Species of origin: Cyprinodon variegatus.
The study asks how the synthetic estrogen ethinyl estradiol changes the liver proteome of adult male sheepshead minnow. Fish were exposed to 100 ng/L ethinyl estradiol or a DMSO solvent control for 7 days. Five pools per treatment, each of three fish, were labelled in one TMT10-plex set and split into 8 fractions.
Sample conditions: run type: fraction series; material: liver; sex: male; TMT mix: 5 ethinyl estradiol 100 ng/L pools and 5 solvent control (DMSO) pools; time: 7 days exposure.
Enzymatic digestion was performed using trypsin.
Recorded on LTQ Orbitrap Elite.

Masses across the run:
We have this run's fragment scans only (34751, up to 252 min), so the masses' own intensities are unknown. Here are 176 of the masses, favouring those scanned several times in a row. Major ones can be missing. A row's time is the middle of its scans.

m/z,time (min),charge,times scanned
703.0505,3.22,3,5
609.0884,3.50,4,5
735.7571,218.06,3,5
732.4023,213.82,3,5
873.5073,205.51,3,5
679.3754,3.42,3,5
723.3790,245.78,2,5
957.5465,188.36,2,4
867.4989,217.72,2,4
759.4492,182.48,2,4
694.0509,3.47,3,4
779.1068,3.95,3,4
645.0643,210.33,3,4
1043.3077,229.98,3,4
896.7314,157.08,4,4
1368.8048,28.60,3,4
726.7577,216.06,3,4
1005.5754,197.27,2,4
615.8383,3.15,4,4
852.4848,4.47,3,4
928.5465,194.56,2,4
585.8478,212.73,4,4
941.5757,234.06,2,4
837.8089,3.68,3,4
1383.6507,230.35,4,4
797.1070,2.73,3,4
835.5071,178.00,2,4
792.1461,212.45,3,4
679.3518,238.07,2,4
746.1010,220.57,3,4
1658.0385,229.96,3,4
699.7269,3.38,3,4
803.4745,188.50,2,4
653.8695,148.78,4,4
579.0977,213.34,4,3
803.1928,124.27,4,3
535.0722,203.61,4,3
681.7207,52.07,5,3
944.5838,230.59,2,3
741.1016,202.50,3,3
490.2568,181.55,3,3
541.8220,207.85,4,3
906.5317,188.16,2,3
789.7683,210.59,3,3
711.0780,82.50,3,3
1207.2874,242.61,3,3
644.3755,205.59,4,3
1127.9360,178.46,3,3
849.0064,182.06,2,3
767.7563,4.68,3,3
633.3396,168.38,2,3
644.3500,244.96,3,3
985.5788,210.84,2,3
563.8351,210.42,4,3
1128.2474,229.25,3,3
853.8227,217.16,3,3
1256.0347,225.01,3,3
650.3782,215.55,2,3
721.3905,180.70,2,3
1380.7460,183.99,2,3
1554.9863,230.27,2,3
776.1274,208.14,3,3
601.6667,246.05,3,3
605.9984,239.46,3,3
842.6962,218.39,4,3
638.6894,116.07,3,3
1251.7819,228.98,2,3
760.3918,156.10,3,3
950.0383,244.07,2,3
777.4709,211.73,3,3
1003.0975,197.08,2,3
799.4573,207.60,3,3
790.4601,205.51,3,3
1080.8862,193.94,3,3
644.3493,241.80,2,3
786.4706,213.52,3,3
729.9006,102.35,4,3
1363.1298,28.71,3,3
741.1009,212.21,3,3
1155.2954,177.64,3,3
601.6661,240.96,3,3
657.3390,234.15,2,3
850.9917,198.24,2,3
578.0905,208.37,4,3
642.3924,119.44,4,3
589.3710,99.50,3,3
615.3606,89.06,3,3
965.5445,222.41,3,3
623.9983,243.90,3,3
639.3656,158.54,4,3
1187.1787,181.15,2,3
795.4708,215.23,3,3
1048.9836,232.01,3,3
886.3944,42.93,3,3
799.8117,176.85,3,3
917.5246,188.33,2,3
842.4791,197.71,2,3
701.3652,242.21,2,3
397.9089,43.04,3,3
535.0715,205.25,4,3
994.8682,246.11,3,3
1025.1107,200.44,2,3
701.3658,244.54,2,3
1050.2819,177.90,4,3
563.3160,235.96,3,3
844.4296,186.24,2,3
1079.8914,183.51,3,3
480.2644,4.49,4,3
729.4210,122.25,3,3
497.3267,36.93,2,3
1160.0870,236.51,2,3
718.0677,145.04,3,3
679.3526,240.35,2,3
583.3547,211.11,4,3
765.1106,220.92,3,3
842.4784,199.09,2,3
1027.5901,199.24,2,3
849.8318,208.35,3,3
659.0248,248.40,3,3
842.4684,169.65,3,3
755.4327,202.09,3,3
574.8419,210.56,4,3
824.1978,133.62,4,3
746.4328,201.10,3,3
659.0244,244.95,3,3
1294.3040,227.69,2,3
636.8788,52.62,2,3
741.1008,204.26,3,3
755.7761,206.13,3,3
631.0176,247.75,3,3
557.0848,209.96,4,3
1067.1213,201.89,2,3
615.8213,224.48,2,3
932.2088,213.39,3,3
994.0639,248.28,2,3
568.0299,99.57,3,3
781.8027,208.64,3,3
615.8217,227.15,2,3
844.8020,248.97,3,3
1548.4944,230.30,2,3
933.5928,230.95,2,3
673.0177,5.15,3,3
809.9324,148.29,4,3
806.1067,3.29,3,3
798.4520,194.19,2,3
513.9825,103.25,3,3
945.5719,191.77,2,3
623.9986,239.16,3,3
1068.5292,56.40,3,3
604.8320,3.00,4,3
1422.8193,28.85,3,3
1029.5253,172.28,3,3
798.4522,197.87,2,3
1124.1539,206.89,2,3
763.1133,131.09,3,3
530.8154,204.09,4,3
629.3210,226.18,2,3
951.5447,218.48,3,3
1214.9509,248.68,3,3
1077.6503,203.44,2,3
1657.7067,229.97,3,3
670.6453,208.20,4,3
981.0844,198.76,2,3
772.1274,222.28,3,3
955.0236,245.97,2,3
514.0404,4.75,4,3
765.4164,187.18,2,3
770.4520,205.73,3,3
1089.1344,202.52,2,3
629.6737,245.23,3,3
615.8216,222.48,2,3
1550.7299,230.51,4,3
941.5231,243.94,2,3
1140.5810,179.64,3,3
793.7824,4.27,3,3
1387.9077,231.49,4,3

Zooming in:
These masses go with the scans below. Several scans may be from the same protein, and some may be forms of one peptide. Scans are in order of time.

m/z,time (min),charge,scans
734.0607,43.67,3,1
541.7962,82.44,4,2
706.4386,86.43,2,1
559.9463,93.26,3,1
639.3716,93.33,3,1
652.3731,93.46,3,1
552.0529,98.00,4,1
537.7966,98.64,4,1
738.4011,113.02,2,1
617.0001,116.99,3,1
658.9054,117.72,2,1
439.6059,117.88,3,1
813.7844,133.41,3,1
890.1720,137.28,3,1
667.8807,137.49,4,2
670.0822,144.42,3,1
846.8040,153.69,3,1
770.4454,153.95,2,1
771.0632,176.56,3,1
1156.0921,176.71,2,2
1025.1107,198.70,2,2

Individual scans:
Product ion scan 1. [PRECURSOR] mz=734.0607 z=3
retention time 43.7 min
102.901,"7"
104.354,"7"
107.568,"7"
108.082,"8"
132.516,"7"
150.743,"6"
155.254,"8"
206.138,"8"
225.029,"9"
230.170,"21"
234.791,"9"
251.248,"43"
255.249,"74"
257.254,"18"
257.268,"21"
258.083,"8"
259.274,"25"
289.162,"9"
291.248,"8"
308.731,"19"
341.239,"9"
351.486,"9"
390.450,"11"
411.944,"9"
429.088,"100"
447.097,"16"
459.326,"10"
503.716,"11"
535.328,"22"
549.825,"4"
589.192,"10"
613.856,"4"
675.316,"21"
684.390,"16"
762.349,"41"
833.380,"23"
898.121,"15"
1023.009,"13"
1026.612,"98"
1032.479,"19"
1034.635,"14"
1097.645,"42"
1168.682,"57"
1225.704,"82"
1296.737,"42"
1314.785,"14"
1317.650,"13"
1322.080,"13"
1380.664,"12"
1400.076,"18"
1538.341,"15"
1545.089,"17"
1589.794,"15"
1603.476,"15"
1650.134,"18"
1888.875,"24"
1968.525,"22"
Labelled peaks: 289.162 (y3); 675.316 (y9); 762.349 (y10); 833.380 (y11); 1032.479 (y14); 1026.612 (b7); 1097.645 (b8); 1168.682 (b9); 1225.704 (b10); 1296.737 (b11); 684.390 (b12²⁺); 230.170 (whole tag)
ID: (+229.16)-GK(+229.16)PGGGNAAGAAASGAGGSGGGR
Confidence in the match: good, 90%

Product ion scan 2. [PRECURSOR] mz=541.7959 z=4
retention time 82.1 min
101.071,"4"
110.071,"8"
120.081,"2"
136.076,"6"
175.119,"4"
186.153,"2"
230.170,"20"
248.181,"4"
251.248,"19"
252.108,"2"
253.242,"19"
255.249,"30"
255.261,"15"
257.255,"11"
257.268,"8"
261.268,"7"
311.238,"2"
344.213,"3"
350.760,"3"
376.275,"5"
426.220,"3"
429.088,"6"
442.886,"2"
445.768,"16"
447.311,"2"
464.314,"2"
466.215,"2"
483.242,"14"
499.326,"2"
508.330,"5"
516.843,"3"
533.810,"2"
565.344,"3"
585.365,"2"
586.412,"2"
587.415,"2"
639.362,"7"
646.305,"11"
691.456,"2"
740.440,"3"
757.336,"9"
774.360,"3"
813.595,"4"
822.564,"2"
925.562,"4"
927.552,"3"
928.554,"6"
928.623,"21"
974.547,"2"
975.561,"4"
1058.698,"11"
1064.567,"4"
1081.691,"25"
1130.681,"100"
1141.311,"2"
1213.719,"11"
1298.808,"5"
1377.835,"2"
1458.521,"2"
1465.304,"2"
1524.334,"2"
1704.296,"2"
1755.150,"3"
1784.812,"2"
Labelled peaks: 175.119 (y1); 426.220 (y4); 483.242 (y5); 646.305 (y6); 774.360 (y7); 350.760 (b2²⁺); 813.595 (b3); 928.623 (b4); 508.330 (b5²⁺); 1130.681 (b6); 639.362 (b7²⁺); 466.215 (y5-NH3); 757.336 (y7-NH3); 499.326 (b5-H2O²⁺); 1213.719 (b7-CH4SO); 252.108 (int. GGH); 101.071 (imm. Q); 110.071 (imm. H); 136.076 (imm. Y); 230.170 (whole tag)
ID: (+229.16)-IK(+229.16)LDSDM(+15.99)LQYGGHGR
Confidence in the match: firm, 99%

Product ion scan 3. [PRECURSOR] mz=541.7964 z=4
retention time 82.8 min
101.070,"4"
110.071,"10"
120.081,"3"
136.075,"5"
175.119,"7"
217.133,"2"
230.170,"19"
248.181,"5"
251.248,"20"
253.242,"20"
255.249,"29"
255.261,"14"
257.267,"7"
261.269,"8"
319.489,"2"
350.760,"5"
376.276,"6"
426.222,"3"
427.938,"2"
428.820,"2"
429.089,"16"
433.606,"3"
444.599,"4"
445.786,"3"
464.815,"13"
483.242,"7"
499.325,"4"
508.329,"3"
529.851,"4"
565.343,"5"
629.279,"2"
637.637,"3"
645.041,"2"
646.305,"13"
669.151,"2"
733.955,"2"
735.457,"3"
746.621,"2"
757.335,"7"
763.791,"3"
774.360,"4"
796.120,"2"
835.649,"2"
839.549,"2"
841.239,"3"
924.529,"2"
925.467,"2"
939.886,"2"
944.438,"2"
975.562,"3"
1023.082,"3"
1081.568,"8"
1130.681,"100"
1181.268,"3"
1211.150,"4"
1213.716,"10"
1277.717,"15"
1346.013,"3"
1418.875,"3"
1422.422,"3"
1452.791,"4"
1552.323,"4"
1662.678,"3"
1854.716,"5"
The same precursor as scan 2. Shared peaks include that scan's b2²⁺, b5²⁺, b6, y1, y4, y5, y6 and y7.
Labelled peaks: 175.119 (y1); 426.222 (y4); 483.242 (y5); 646.305 (y6); 774.360 (y7); 350.760 (b2²⁺); 464.815 (b4²⁺); 508.329 (b5²⁺); 1130.681 (b6); 1277.717 (b7); 629.279 (y6-NH3); 757.335 (y7-NH3); 499.325 (b5-H2O²⁺); 1213.716 (b7-CH4SO); 101.070 (imm. Q); 110.071 (imm. H); 136.075 (imm. Y); 230.170 (whole tag)
ID: (+229.16)-IK(+229.16)LDSDM(+15.99)LQYGGHGR
Confidence in the match: firm, 99%

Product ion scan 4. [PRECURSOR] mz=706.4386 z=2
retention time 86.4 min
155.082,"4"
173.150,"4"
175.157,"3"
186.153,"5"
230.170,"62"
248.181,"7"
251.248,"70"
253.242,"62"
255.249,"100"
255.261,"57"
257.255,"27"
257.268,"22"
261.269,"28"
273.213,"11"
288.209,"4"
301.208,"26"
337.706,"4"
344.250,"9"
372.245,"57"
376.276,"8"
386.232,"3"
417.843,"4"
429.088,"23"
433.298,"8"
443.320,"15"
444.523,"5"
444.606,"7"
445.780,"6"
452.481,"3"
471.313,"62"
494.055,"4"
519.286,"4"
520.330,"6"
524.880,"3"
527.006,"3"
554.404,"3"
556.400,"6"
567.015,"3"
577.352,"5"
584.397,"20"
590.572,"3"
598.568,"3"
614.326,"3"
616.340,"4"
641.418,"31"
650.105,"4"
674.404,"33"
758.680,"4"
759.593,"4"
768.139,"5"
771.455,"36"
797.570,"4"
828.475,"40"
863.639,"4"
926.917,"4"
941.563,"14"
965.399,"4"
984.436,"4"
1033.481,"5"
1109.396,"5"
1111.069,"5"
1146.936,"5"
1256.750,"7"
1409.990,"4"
Labelled peaks: 376.276 (y1); 433.298 (y2); 520.330 (y3); 577.352 (y4); 674.404 (y5); 337.706 (y5²⁺); 771.455 (y6); 386.232 (y6²⁺); 828.475 (y7); 941.563 (y8); 301.208 (b1); 372.245 (b2); 471.313 (b3); 584.397 (b4); 641.418 (b5); 273.213 (a1); 344.250 (a2); 443.320 (a3); 556.400 (a4); 230.170 (whole tag)
ID: (+229.16)-AAVLGPPGSGK(+229.16)
Confidence in the match: firm, 99%

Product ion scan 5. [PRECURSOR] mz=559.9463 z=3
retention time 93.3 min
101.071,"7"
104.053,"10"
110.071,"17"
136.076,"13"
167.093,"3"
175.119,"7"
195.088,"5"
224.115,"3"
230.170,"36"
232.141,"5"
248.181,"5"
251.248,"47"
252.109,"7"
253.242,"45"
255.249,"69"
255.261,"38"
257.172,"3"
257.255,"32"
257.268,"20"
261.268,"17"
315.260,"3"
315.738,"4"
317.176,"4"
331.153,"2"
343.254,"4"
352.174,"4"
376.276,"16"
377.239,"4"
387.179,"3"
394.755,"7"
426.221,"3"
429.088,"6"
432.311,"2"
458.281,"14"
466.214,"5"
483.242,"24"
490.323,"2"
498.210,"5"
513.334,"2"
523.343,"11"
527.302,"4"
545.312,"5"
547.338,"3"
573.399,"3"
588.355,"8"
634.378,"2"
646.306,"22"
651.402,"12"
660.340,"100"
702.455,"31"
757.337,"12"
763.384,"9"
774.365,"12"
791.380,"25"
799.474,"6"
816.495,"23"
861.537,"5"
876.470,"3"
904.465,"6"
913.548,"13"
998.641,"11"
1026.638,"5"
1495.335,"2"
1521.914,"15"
Relative to scan 2, this peptide measures about 486.34 Da lighter. Shared peaks include scan 2's y1, y4, y5, y6 and y7.
Labelled peaks: 175.119 (y1); 232.141 (y2); 426.221 (y4); 483.242 (y5); 646.306 (y6); 774.365 (y7); 343.254 (b1); 458.281 (b2); 545.312 (b3); 660.340 (b4); 791.380 (b5); 904.465 (b6); 352.174 (y3-NH3); 466.214 (y5-NH3); 757.337 (y7-NH3); 527.302 (b3-H2O); 315.260 (a1); 763.384 (a5); 876.470 (a6); 252.109 (int. GGH); 101.071 (imm. Q); 104.053 (imm. M); 110.071 (imm. H); 136.076 (imm. Y); 230.170 (whole tag)
ID: (+229.16)-LDSDMLQYGGHGR
Confidence in the match: firm, 99%
Likely co-fragmented peptide: (+229.16)-K(+229.16)DNPLQFK(+229.16) (3+), giving 376.276 (y1); 523.343 (y2); 651.402 (y3); 702.455 (b2); 816.495 (b3); 861.537 (y5); 913.548 (b4); 1026.638 (b5)

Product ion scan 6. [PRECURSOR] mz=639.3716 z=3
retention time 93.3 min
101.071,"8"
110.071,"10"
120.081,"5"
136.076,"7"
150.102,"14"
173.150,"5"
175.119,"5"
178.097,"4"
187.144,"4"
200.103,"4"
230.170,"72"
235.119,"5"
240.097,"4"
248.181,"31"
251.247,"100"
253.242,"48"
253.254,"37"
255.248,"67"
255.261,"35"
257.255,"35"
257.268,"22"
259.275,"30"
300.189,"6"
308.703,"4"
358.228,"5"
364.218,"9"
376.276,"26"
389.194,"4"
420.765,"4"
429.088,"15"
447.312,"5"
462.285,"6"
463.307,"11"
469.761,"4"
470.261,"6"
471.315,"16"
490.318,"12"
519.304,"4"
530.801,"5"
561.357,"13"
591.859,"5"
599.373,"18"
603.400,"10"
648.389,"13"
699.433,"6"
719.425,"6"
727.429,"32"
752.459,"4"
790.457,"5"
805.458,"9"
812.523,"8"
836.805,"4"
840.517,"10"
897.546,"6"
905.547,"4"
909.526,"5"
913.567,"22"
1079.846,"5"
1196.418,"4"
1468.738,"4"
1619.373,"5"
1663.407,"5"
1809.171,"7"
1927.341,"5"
Labelled peaks: 376.276 (y1); 447.312 (y2); 561.357 (y4); 648.389 (y5); 719.425 (y6); 790.457 (y7); 358.228 (b1); 471.315 (b2); 599.373 (b3); 727.429 (b4); 840.517 (b5); 909.526 (b6-H2O); 699.433 (a4); 812.523 (a5); 101.071 (imm. Q); 230.170 (whole tag)
ID: (+229.16)-QLQQISQAAASGGAK(+229.16)
Confidence in the match: firm, 99%

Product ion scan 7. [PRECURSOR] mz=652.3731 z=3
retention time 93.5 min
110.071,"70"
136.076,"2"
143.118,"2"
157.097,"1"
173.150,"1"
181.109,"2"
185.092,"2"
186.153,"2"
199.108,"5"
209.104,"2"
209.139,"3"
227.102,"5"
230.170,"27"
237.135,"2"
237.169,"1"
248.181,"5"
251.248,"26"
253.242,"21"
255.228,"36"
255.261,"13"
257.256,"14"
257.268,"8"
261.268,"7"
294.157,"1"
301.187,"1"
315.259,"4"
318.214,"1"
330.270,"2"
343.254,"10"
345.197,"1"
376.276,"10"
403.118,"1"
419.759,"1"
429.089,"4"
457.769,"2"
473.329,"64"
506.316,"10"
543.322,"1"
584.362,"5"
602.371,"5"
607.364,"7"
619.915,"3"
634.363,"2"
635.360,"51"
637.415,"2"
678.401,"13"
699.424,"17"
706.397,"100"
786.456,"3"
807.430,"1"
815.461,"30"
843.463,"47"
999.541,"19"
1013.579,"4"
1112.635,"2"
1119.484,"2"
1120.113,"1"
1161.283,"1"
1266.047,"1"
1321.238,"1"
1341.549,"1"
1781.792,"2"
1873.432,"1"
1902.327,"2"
Labelled peaks: 376.276 (y1); 473.329 (y2); 237.169 (y2²⁺); 602.371 (y3); 699.424 (y4); 786.456 (y5); 1013.579 (y8); 343.254 (b1); 506.316 (b2); 635.360 (b3); 706.397 (b4); 843.463 (b5); 999.541 (b7); 1112.635 (b8); 584.362 (y3-H2O); 315.259 (a1); 607.364 (a3); 678.401 (a4); 815.461 (a5); 157.097 (int. VG); 181.109 (int. AH-CO); 185.092 (int. SP); 199.108 (int. PE-CO); 209.104 (int. AH); 209.139 (int. HV-CO); 227.102 (int. PE); 237.135 (int. HV); 294.157 (int. HVG); 110.071 (imm. H); 136.076 (imm. Y); 230.170 (whole tag)
ID: (+229.16)-IYEAHVGIGSPEPK(+229.16)
Confidence in the match: firm, 99%

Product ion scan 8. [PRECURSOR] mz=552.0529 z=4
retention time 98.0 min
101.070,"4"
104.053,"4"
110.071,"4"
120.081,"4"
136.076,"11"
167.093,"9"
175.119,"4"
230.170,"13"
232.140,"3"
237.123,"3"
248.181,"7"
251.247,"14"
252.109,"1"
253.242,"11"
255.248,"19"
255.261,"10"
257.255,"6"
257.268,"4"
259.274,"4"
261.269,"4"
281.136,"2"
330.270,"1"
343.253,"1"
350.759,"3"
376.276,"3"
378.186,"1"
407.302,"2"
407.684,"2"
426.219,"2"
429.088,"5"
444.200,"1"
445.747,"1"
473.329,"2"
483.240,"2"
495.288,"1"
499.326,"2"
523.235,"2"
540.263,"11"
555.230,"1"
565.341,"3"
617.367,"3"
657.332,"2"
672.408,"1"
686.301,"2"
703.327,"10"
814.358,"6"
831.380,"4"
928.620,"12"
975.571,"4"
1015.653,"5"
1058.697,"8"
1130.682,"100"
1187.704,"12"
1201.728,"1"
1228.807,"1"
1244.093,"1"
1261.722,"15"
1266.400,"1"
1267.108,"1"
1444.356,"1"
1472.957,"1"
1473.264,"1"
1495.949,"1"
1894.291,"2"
Relative to scan 3, the neutral mass is about 41.03 Da heavier. The peaks in common include that scan's b2²⁺, b6 and y1.
Labelled peaks: 175.119 (y1); 232.140 (y2); 426.219 (y3); 483.240 (y4); 540.263 (y5); 703.327 (y6); 831.380 (y7); 343.253 (b1); 350.759 (b2²⁺); 407.302 (b3²⁺); 928.620 (b4); 1015.653 (b5); 1130.682 (b6); 1261.722 (b7); 523.235 (y5-NH3); 686.301 (y6-NH3); 814.358 (y7-NH3); 407.684 (y7-NH3²⁺); 499.326 (b5-H2O²⁺); 252.109 (int. GH(+57.02)); 101.070 (imm. Q); 104.053 (imm. M); 110.071 (imm. H); 136.076 (imm. Y); 230.170 (whole tag)
ID: (+229.16)-IK(+229.16)LDSDMLQYGGH(+57.02)GR
Confidence in the match: good, 90%

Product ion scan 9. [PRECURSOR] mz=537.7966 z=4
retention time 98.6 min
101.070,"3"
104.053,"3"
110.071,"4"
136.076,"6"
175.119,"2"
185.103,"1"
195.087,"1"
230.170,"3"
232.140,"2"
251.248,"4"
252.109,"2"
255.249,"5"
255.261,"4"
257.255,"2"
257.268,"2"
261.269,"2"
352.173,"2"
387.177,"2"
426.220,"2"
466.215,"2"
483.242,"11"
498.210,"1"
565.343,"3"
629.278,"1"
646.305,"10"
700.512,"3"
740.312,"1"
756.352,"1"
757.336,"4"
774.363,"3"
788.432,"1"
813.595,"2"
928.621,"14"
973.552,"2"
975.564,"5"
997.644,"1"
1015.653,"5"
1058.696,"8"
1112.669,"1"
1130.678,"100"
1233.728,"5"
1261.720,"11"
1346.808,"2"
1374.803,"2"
Against scan 8, the neutral mass is about 57.03 Da lighter. The peaks in common include scan 8's b4, b5, b6, b7, y1 and y2. Shifted by that mass: that scan's y4 to 426.220, y5 to 483.242, y6 to 646.305, y7 to 774.363.
Labelled peaks: 175.119 (y1); 232.140 (y2); 185.103 (y3²⁺); 426.220 (y4); 483.242 (y5); 646.305 (y6); 774.363 (y7); 700.512 (b2); 813.595 (b3); 928.621 (b4); 1015.653 (b5); 1130.678 (b6); 1261.720 (b7); 1374.803 (b8); 352.173 (y3-NH3); 466.215 (y5-NH3); 629.278 (y6-NH3); 757.336 (y7-NH3); 997.644 (b5-H2O); 1112.669 (b6-H2O); 1233.728 (a7); 1346.808 (a8); 195.087 (int. GH); 252.109 (int. GGH); 101.070 (imm. Q); 104.053 (imm. M); 110.071 (imm. H); 136.076 (imm. Y); 230.170 (whole tag)
ID: (+229.16)-IK(+229.16)LDSDMLQYGGHGR
Confidence in the match: firm, 99%

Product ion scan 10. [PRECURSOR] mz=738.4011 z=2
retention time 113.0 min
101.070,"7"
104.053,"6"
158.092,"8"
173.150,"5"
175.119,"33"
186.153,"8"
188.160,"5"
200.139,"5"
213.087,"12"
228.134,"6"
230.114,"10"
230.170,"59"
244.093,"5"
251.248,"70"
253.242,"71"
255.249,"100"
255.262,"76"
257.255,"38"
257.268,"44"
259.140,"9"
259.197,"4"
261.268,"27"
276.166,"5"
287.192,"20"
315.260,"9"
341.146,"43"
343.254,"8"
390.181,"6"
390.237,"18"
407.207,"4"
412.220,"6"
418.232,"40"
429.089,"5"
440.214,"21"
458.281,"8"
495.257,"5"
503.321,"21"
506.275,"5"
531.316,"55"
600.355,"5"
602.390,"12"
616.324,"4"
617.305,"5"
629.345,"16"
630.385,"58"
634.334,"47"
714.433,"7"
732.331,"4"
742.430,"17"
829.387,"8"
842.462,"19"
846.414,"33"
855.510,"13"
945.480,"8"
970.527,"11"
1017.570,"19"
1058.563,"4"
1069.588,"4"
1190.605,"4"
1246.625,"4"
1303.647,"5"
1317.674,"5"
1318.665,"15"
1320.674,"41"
Labelled peaks: 175.119 (y1); 276.166 (y2); 407.207 (y3); 506.275 (y4); 634.334 (y5); 846.414 (y7); 945.480 (y8); 1058.563 (y9); 287.192 (b1); 418.232 (b2); 531.316 (b3); 630.385 (b4); 842.462 (b6); 970.527 (b7); 1069.588 (b8); 158.092 (y1-NH3); 259.140 (y2-NH3); 390.181 (y3-NH3); 616.324 (y5-H2O); 617.305 (y5-NH3); 732.331 (y6-NH3); 829.387 (y7-NH3); 259.197 (a1); 390.237 (a2); 503.321 (a3); 602.390 (a4); 341.146 (int. PDQ); 440.214 (int. VPDQ); 101.070 (imm. Q); 104.053 (imm. M); 230.170 (whole tag)
ID: (+229.16)-GMLVPDQVMTR
Confidence in the match: firm, 99%

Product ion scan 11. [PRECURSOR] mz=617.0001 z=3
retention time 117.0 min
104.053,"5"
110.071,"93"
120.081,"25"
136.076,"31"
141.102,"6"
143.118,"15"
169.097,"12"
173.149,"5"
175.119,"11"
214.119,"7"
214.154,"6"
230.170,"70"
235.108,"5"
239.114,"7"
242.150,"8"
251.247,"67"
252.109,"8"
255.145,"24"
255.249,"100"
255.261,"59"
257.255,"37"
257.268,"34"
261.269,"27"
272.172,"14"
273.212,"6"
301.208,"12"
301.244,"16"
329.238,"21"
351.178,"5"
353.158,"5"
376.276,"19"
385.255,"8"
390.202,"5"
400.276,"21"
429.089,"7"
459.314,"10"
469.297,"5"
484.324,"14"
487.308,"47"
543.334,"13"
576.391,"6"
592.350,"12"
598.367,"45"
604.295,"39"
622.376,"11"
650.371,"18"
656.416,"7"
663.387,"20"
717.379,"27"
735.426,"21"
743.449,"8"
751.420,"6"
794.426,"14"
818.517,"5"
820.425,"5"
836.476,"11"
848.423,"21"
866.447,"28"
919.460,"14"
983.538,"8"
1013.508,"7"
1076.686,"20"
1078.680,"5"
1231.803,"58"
Labelled peaks: 175.119 (y1); 272.172 (y2); 385.255 (y3); 484.324 (y4); 598.367 (y5); 735.426 (y6); 836.476 (y7); 983.538 (y8); 329.238 (b1); 400.276 (b2); 487.308 (b3); 650.371 (b4); 751.420 (b5); 866.447 (b6); 1013.508 (b7); 255.145 (y2-NH3); 469.297 (b3-H2O); 301.244 (a1); 459.314 (a3); 622.376 (a4); 351.178 (int. HNV); 353.158 (int. THN); 110.071 (imm. H); 120.081 (imm. F); 136.076 (imm. Y); 230.170 (whole tag)
ID: (+229.16)-VASYTN(+0.98)FTHNVLPR
Confidence in the match: firm, 99%

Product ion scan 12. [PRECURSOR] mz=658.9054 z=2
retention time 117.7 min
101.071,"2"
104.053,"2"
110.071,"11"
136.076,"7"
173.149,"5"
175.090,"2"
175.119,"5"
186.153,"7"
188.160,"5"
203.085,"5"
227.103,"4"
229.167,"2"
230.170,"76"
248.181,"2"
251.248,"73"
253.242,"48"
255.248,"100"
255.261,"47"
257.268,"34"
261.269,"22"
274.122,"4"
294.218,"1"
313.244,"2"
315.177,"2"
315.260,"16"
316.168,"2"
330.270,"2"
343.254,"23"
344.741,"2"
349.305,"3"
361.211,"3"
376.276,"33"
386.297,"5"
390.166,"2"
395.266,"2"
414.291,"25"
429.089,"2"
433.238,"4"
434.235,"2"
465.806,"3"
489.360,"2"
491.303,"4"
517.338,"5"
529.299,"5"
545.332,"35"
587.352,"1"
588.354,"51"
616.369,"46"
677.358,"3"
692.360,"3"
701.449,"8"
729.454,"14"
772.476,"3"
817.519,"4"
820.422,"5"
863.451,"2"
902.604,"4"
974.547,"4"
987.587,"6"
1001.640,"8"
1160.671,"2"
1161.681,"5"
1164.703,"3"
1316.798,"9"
Labelled peaks: 376.276 (y1); 491.303 (y2); 588.354 (y3); 772.476 (y5); 974.547 (y7); 343.254 (b1); 414.291 (b2); 545.332 (b3); 616.369 (b4); 729.454 (b5); 315.260 (a1); 386.297 (a2); 517.338 (a3); 1316.798 (prec); 274.122 (int. AMA); 316.168 (int. MAI); 104.053 (imm. M); 230.170 (whole tag)
ID: (+229.16)-LAMAIPDK(+229.16)
Confidence in the match: firm, 99%

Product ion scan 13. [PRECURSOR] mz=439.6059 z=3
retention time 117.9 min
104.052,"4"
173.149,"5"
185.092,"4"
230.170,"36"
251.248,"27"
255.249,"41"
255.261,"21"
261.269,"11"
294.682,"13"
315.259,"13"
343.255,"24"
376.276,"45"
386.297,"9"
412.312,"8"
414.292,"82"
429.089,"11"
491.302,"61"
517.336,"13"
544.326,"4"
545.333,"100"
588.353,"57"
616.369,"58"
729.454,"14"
The same neutral mass as scan 12, in a different charge state and at about the same time. Shared peaks include scan 12's b1, b2, b3, b4, b5, y1, y2 and y3.
Labelled peaks: 376.276 (y1); 491.302 (y2); 588.353 (y3); 294.682 (y3²⁺); 343.255 (b1); 414.292 (b2); 545.333 (b3); 616.369 (b4); 729.454 (b5); 315.259 (a1); 386.297 (a2); 517.336 (a3); 104.052 (imm. M); 230.170 (whole tag)
ID: (+229.16)-LAMAIPDK(+229.16)
Confidence in the match: firm, 99%

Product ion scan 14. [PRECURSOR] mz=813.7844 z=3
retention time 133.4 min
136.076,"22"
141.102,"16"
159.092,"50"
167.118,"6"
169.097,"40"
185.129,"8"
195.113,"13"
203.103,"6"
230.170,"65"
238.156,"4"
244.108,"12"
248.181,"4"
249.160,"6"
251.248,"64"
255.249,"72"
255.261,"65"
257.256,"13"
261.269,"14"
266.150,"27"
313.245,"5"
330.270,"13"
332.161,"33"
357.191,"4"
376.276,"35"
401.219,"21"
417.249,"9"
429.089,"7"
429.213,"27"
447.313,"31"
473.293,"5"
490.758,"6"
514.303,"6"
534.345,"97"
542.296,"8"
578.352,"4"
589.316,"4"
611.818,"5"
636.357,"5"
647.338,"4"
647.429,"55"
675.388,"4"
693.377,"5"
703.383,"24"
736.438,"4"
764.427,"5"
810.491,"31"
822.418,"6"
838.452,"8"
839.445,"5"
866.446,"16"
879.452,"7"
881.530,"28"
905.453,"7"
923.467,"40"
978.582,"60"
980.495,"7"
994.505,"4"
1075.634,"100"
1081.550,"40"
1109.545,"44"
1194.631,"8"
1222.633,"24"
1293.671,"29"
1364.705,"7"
Labelled peaks: 376.276 (y1); 447.313 (y2); 534.345 (y3); 647.429 (y4); 810.491 (y5); 881.530 (y6); 978.582 (y7); 1075.634 (y8); 703.383 (b4); 866.446 (b5); 923.467 (b6); 1109.545 (b7); 1222.633 (b8); 611.818 (b8²⁺); 1293.671 (b9); 647.338 (b9²⁺); 1364.705 (b10); 905.453 (b6-H2O); 203.103 (a2); 675.388 (a4); 838.452 (a5); 1081.550 (a7); 1194.631 (a8); 141.102 (int. AP-CO); 167.118 (int. PP-CO); 169.097 (int. AP); 185.129 (int. LA); 195.113 (int. PP); 244.108 (int. GW); 266.150 (int. APP); 332.161 (int. PAY); 357.191 (int. GWL); 429.213 (int. PPAY); 473.293 (int. DK(+229.16)); 542.296 (int. PPAYI); 578.352 (int. K(+229.16)YG); 636.357 (int. DK(+229.16)Y); 693.377 (int. DK(+229.16)YG); 764.427 (int. K(+229.16)YGW); 136.076 (imm. Y); 159.092 (imm. W); 230.170 (whole tag)
ID: TEDK(+229.16)YGWLAAPPAYISAK(+229.16)
Confidence in the match: firm, 99%

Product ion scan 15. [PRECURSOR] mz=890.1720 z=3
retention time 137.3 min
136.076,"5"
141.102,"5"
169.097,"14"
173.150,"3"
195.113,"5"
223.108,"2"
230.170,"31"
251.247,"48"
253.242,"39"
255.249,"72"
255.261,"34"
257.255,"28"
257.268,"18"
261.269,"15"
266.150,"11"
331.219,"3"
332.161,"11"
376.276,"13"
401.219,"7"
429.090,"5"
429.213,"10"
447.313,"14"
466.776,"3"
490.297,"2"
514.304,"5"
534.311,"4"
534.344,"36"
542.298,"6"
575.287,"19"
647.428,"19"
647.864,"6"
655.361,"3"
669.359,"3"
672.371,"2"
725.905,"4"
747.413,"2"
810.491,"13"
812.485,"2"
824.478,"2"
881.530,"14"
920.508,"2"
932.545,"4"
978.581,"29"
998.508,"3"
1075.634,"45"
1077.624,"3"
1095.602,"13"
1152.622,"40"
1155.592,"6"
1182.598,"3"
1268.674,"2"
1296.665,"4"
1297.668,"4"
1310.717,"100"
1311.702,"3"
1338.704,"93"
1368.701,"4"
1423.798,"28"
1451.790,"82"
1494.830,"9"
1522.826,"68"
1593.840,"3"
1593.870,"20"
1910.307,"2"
Compared with scan 14, this peptide measures about 229.16 Da heavier. Recurring here: scan 14's y1, y2, y3, y4, y5, y6, y7 and y8. Shifted by that mass: that scan's b4 to 932.545, b5 to 1095.602, b6 to 1152.622, b7 to 1338.704, b8 to 1451.790.
Labelled peaks: 376.276 (y1); 447.313 (y2); 534.344 (y3); 647.428 (y4); 810.491 (y5); 881.530 (y6); 978.581 (y7); 1075.634 (y8); 331.219 (b1); 575.287 (b3); 932.545 (b4); 466.776 (b4²⁺); 1095.602 (b5); 1152.622 (b6); 1338.704 (b7); 1451.790 (b8); 1522.826 (b9); 1593.870 (b10); 1310.717 (a7); 1423.798 (a8); 1494.830 (a9); 141.102 (int. AP-CO); 169.097 (int. AP); 195.113 (int. PP); 266.150 (int. APP); 332.161 (int. PAY); 429.213 (int. PPAY); 542.298 (int. PPAYI); 136.076 (imm. Y); 230.170 (whole tag)
ID: (+229.16)-TEDK(+229.16)YGWLAAPPAYISAK(+229.16)
Confidence in the match: firm, 99%

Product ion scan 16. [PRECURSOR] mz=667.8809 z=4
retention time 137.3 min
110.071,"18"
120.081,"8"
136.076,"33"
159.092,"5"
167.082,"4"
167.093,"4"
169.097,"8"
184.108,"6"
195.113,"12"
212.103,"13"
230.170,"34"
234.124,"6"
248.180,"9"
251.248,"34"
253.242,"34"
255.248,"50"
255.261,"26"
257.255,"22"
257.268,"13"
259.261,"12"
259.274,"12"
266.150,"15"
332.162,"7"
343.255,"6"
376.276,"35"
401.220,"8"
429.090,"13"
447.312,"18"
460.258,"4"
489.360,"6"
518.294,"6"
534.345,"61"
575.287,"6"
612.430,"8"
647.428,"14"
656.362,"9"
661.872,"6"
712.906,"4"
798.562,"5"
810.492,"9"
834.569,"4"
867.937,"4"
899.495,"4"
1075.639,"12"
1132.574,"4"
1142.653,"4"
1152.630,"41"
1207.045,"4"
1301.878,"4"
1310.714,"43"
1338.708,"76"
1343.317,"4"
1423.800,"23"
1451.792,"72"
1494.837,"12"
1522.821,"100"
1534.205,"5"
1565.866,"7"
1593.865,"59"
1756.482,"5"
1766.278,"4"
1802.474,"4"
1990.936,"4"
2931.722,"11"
Same neutral mass as scan 15, in a different charge state and at about the same time. Shared peaks include scan 15's b9, b10, y1, y2, y3, y4, y5 and y8.
Labelled peaks: 376.276 (y1); 447.312 (y2); 534.345 (y3); 647.428 (y4); 810.492 (y5); 1075.639 (y8); 460.258 (b2); 575.287 (b3); 1152.630 (b6); 1338.708 (b7); 1451.792 (b8); 1522.821 (b9); 1593.865 (b10); 1310.714 (a7); 1423.800 (a8); 1494.837 (a9); 1565.866 (a10); 169.097 (int. AP); 195.113 (int. PP); 266.150 (int. APP); 332.162 (int. PAY); 136.076 (imm. Y); 159.092 (imm. W); 230.170 (whole tag)
ID: (+229.16)-TEDK(+229.16)YGWLAAPPAYISAK(+229.16)
Confidence in the match: firm, 99%

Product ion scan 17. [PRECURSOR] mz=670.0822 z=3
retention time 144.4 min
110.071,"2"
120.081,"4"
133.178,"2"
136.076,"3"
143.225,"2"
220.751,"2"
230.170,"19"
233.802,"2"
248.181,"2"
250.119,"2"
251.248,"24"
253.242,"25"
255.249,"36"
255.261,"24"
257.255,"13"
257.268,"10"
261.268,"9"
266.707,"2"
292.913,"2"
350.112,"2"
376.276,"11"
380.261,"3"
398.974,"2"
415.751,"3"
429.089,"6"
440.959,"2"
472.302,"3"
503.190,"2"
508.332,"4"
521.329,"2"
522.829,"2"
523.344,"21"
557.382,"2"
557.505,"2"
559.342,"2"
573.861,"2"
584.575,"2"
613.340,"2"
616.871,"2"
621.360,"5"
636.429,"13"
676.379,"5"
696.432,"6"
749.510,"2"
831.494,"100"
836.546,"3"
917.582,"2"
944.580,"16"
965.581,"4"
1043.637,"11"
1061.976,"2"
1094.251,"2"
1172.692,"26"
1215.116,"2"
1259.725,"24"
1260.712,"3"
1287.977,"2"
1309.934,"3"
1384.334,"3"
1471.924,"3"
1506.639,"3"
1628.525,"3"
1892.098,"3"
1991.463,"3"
Labelled peaks: 376.276 (y1); 523.344 (y2); 636.429 (y3); 749.510 (y4); 836.546 (y5); 965.581 (y6); 831.494 (b3); 944.580 (b4); 1043.637 (b5); 1172.692 (b6); 1259.725 (b7); 621.360 (b7-H2O²⁺); 120.081 (imm. F); 230.170 (whole tag)
ID: (+229.16)-K(+229.16)EDIVESIIFK(+229.16)
Confidence in the match: firm, 99%

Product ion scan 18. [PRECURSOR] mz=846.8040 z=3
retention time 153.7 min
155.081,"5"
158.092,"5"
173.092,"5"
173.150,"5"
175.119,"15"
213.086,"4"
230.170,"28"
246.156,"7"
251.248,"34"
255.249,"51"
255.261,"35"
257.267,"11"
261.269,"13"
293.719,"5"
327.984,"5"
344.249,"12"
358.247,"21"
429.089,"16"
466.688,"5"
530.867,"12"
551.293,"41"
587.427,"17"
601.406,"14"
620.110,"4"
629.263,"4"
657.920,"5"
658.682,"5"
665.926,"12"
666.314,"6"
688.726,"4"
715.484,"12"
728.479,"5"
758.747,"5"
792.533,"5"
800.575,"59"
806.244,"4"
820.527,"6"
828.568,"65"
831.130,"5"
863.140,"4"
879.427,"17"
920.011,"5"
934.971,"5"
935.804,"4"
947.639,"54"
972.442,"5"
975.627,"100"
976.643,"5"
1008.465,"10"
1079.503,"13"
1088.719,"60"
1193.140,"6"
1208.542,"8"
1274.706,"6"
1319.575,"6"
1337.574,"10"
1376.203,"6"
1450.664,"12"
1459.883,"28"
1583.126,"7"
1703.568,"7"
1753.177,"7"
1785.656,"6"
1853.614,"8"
Labelled peaks: 175.119 (y1); 551.293 (y4); 666.314 (y5); 879.427 (y8); 1008.465 (y9); 1079.503 (y10); 1208.542 (y11); 1337.574 (y12); 1450.664 (y13); 587.427 (b1); 715.484 (b2); 358.247 (b2²⁺); 828.568 (b3); 975.627 (b4); 1088.719 (b5); 601.406 (b6²⁺); 665.926 (b7²⁺); 1459.883 (b8); 158.092 (y1-NH3); 1319.575 (y12-H2O); 800.575 (a3); 947.639 (a4); 230.170 (whole tag)
ID: (+229.16)-K(+229.16)QLFLLEEAEGGVDQFTR
Confidence in the match: firm, 99%

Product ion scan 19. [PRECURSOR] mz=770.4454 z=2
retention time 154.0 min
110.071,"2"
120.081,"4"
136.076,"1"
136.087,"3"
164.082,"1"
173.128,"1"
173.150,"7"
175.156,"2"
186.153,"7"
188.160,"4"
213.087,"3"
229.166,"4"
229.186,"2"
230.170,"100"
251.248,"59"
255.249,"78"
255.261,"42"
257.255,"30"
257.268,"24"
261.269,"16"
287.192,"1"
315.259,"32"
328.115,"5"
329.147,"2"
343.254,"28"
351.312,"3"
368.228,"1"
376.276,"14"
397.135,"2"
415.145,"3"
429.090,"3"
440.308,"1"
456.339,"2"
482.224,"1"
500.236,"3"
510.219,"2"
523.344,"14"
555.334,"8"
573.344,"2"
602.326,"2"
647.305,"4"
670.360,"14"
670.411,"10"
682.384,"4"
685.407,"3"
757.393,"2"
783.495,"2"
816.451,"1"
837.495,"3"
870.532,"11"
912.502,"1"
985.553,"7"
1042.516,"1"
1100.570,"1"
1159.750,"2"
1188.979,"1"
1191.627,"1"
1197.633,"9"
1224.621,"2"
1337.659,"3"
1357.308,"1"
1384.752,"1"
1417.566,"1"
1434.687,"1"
Labelled peaks: 376.276 (y1); 523.344 (y2); 670.411 (y3); 783.495 (y4); 870.532 (y5); 985.553 (y6); 1197.633 (y8); 343.254 (b1); 440.308 (b2); 555.334 (b3); 670.360 (b4); 757.393 (b5); 315.259 (a1); 328.115 (int. PDN(+0.98)); 415.145 (int. PDN(+0.98)S); 120.081 (imm. F); 230.170 (whole tag)
ID: (+229.16)-LPDN(+0.98)SLFFK(+229.16)
Confidence in the match: firm, 99%

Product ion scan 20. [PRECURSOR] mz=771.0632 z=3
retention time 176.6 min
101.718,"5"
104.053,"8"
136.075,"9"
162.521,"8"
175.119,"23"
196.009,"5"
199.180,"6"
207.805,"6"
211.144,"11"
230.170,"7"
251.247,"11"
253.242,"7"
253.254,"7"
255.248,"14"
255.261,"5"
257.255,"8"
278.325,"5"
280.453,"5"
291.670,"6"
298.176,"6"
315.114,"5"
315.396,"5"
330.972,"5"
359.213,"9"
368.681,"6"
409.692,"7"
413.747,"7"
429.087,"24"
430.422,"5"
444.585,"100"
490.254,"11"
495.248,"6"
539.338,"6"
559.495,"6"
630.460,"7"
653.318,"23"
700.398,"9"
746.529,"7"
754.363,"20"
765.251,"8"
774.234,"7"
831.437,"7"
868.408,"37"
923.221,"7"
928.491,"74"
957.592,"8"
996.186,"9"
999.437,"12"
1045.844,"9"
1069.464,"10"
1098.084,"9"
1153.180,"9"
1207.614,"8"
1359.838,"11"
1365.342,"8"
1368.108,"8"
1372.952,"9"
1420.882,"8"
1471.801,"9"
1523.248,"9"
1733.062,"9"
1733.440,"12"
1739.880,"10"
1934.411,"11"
Labelled peaks: 175.119 (y1); 700.398 (y6); 831.437 (y7); 928.491 (y8); 359.213 (b1); 490.254 (b2); 653.318 (b3); 754.363 (b4); 868.408 (b5); 298.176 (int. SPI); 104.053 (imm. M); 136.075 (imm. Y); 230.170 (whole tag)
ID: (+229.16)-EMYTNMSALIPMSPIIDR
Confidence in the match: firm, 99%

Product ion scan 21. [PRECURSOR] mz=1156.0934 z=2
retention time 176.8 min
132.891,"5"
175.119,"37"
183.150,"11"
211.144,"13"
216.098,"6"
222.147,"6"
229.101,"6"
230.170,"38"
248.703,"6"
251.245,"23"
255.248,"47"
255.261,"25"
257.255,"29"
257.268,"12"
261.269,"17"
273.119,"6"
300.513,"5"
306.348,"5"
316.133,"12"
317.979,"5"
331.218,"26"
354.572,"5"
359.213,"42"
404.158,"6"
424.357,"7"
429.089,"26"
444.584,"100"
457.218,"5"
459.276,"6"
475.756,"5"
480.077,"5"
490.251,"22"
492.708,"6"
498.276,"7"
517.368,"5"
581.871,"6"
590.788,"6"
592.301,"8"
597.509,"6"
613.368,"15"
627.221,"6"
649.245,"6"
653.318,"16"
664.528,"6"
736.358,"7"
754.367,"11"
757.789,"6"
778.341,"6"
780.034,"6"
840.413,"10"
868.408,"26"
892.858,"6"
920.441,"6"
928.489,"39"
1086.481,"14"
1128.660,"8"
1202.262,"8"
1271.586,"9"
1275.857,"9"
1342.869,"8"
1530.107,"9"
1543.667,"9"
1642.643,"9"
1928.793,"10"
The same neutral mass as scan 20, at another charge and at about the same time. Recurring here: that scan's b1, b2, b3, b4, b5, y1 and y8.
Labelled peaks: 175.119 (y1); 613.368 (y5); 928.489 (y8); 359.213 (b1); 490.251 (b2); 653.318 (b3); 754.367 (b4); 868.408 (b5); 1086.481 (b7); 273.119 (y2-NH3); 736.358 (b4-H2O); 331.218 (a1); 840.413 (a5); 316.133 (int. PMS); 404.158 (int. NMSA); 230.170 (whole tag)
ID: (+229.16)-EMYTNMSALIPMSPIIDR
Confidence in the match: firm, 99%

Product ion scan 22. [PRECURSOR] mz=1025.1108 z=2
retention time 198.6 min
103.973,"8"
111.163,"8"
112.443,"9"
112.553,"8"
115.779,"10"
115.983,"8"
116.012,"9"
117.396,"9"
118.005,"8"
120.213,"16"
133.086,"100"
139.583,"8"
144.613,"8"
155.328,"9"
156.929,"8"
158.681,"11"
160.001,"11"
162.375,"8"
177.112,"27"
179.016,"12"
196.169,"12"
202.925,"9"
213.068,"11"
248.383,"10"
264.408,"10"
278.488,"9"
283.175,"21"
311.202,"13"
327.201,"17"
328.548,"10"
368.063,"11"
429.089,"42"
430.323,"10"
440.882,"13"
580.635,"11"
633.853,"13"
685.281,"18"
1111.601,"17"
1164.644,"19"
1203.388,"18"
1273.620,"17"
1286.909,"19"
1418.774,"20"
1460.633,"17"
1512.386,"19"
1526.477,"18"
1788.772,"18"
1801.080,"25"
Labelled peaks: no assignments
ID: unassigned

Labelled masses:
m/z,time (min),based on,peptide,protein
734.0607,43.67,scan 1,(+229.16)-GK(+229.16)PGGGNAAGAAASGAGGSGGGR,Ataxin 2 (A0A3Q2G3J6)
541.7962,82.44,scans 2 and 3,(+229.16)-IK(+229.16)LDSDM(+15.99)LQYGGHGR,"1,4-alpha-glucan branching enzyme (A0A3Q2GR33)"
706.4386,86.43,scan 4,(+229.16)-AAVLGPPGSGK(+229.16),Adenylate kinase 4 (A0A3Q2CA77)
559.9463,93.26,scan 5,(+229.16)-LDSDMLQYGGHGR,"1,4-alpha-glucan branching enzyme (A0A3Q2GR33)"
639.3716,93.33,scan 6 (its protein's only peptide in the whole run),(+229.16)-QLQQISQAAASGGAK(+229.16),Dynein heavy chain C-terminal domain-containing protein (A0A3Q2CCL3) (rests on one peptide)
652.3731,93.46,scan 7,(+229.16)-IYEAHVGIGSPEPK(+229.16),"1,4-alpha-glucan branching enzyme (A0A3Q2GR33)"
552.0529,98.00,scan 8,(+229.16)-IK(+229.16)LDSDMLQYGGH(+57.02)GR,"1,4-alpha-glucan branching enzyme (A0A3Q2GR33)"
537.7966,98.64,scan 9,(+229.16)-IK(+229.16)LDSDMLQYGGHGR,"1,4-alpha-glucan branching enzyme (A0A3Q2GR33)"
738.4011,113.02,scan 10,(+229.16)-GMLVPDQVMTR,Adenylate kinase 4 (A0A3Q2CA77)
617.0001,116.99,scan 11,(+229.16)-VASYTN(+0.98)FTHNVLPR,"1,4-alpha-glucan branching enzyme (A0A3Q2GR33)"
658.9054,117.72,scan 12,(+229.16)-LAMAIPDK(+229.16),"1,4-alpha-glucan branching enzyme (A0A3Q2GR33)"
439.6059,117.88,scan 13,(+229.16)-LAMAIPDK(+229.16),"1,4-alpha-glucan branching enzyme (A0A3Q2GR33)"
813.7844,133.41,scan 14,TEDK(+229.16)YGWLAAPPAYISAK(+229.16),"1,4-alpha-glucan branching enzyme (A0A3Q2GR33)"
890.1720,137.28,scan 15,(+229.16)-TEDK(+229.16)YGWLAAPPAYISAK(+229.16),"1,4-alpha-glucan branching enzyme (A0A3Q2GR33)"
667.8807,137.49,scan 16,(+229.16)-TEDK(+229.16)YGWLAAPPAYISAK(+229.16),"1,4-alpha-glucan branching enzyme (A0A3Q2GR33)"
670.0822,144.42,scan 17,(+229.16)-K(+229.16)EDIVESIIFK(+229.16),Ataxin 2 (A0A3Q2G3J6)
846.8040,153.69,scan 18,(+229.16)-K(+229.16)QLFLLEEAEGGVDQFTR,"1,4-alpha-glucan branching enzyme (A0A3Q2GR33)"
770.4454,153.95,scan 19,(+229.16)-LPDN(+0.98)SLFFK(+229.16),"1,4-alpha-glucan branching enzyme (A0A3Q2GR33)"
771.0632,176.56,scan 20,(+229.16)-EMYTNMSALIPMSPIIDR,"1,4-alpha-glucan branching enzyme (A0A3Q2GR33)"
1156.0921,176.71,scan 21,(+229.16)-EMYTNMSALIPMSPIIDR,"1,4-alpha-glucan branching enzyme (A0A3Q2GR33)"
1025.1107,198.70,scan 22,"probably an ethoxylated polymer, in a series with steps of C2H4O",-

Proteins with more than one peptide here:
- Scans 1 and 17: 2 peptides of Ataxin 2 (A0A3Q2G3J6). These scans cover residues 10-32 and 112-122 of its 1044 residues.
- Scans 2, 3, 5, 7, 8, 9, 11, 12, 13, 14, 15, 16, 18, 19, 20 and 21: 9 peptides of 1,4-alpha-glucan branching enzyme (A0A3Q2GR33). These scans cover residues 39-56, 66-74, 184-211, 420-427, 483-500, 575-592 and 633-647 of its 680 residues.
- Scans 4 and 10: 2 peptides of Adenylate kinase 4 (A0A3Q2CA77). These scans cover residues 7-17 and 60-70 of its 206 residues.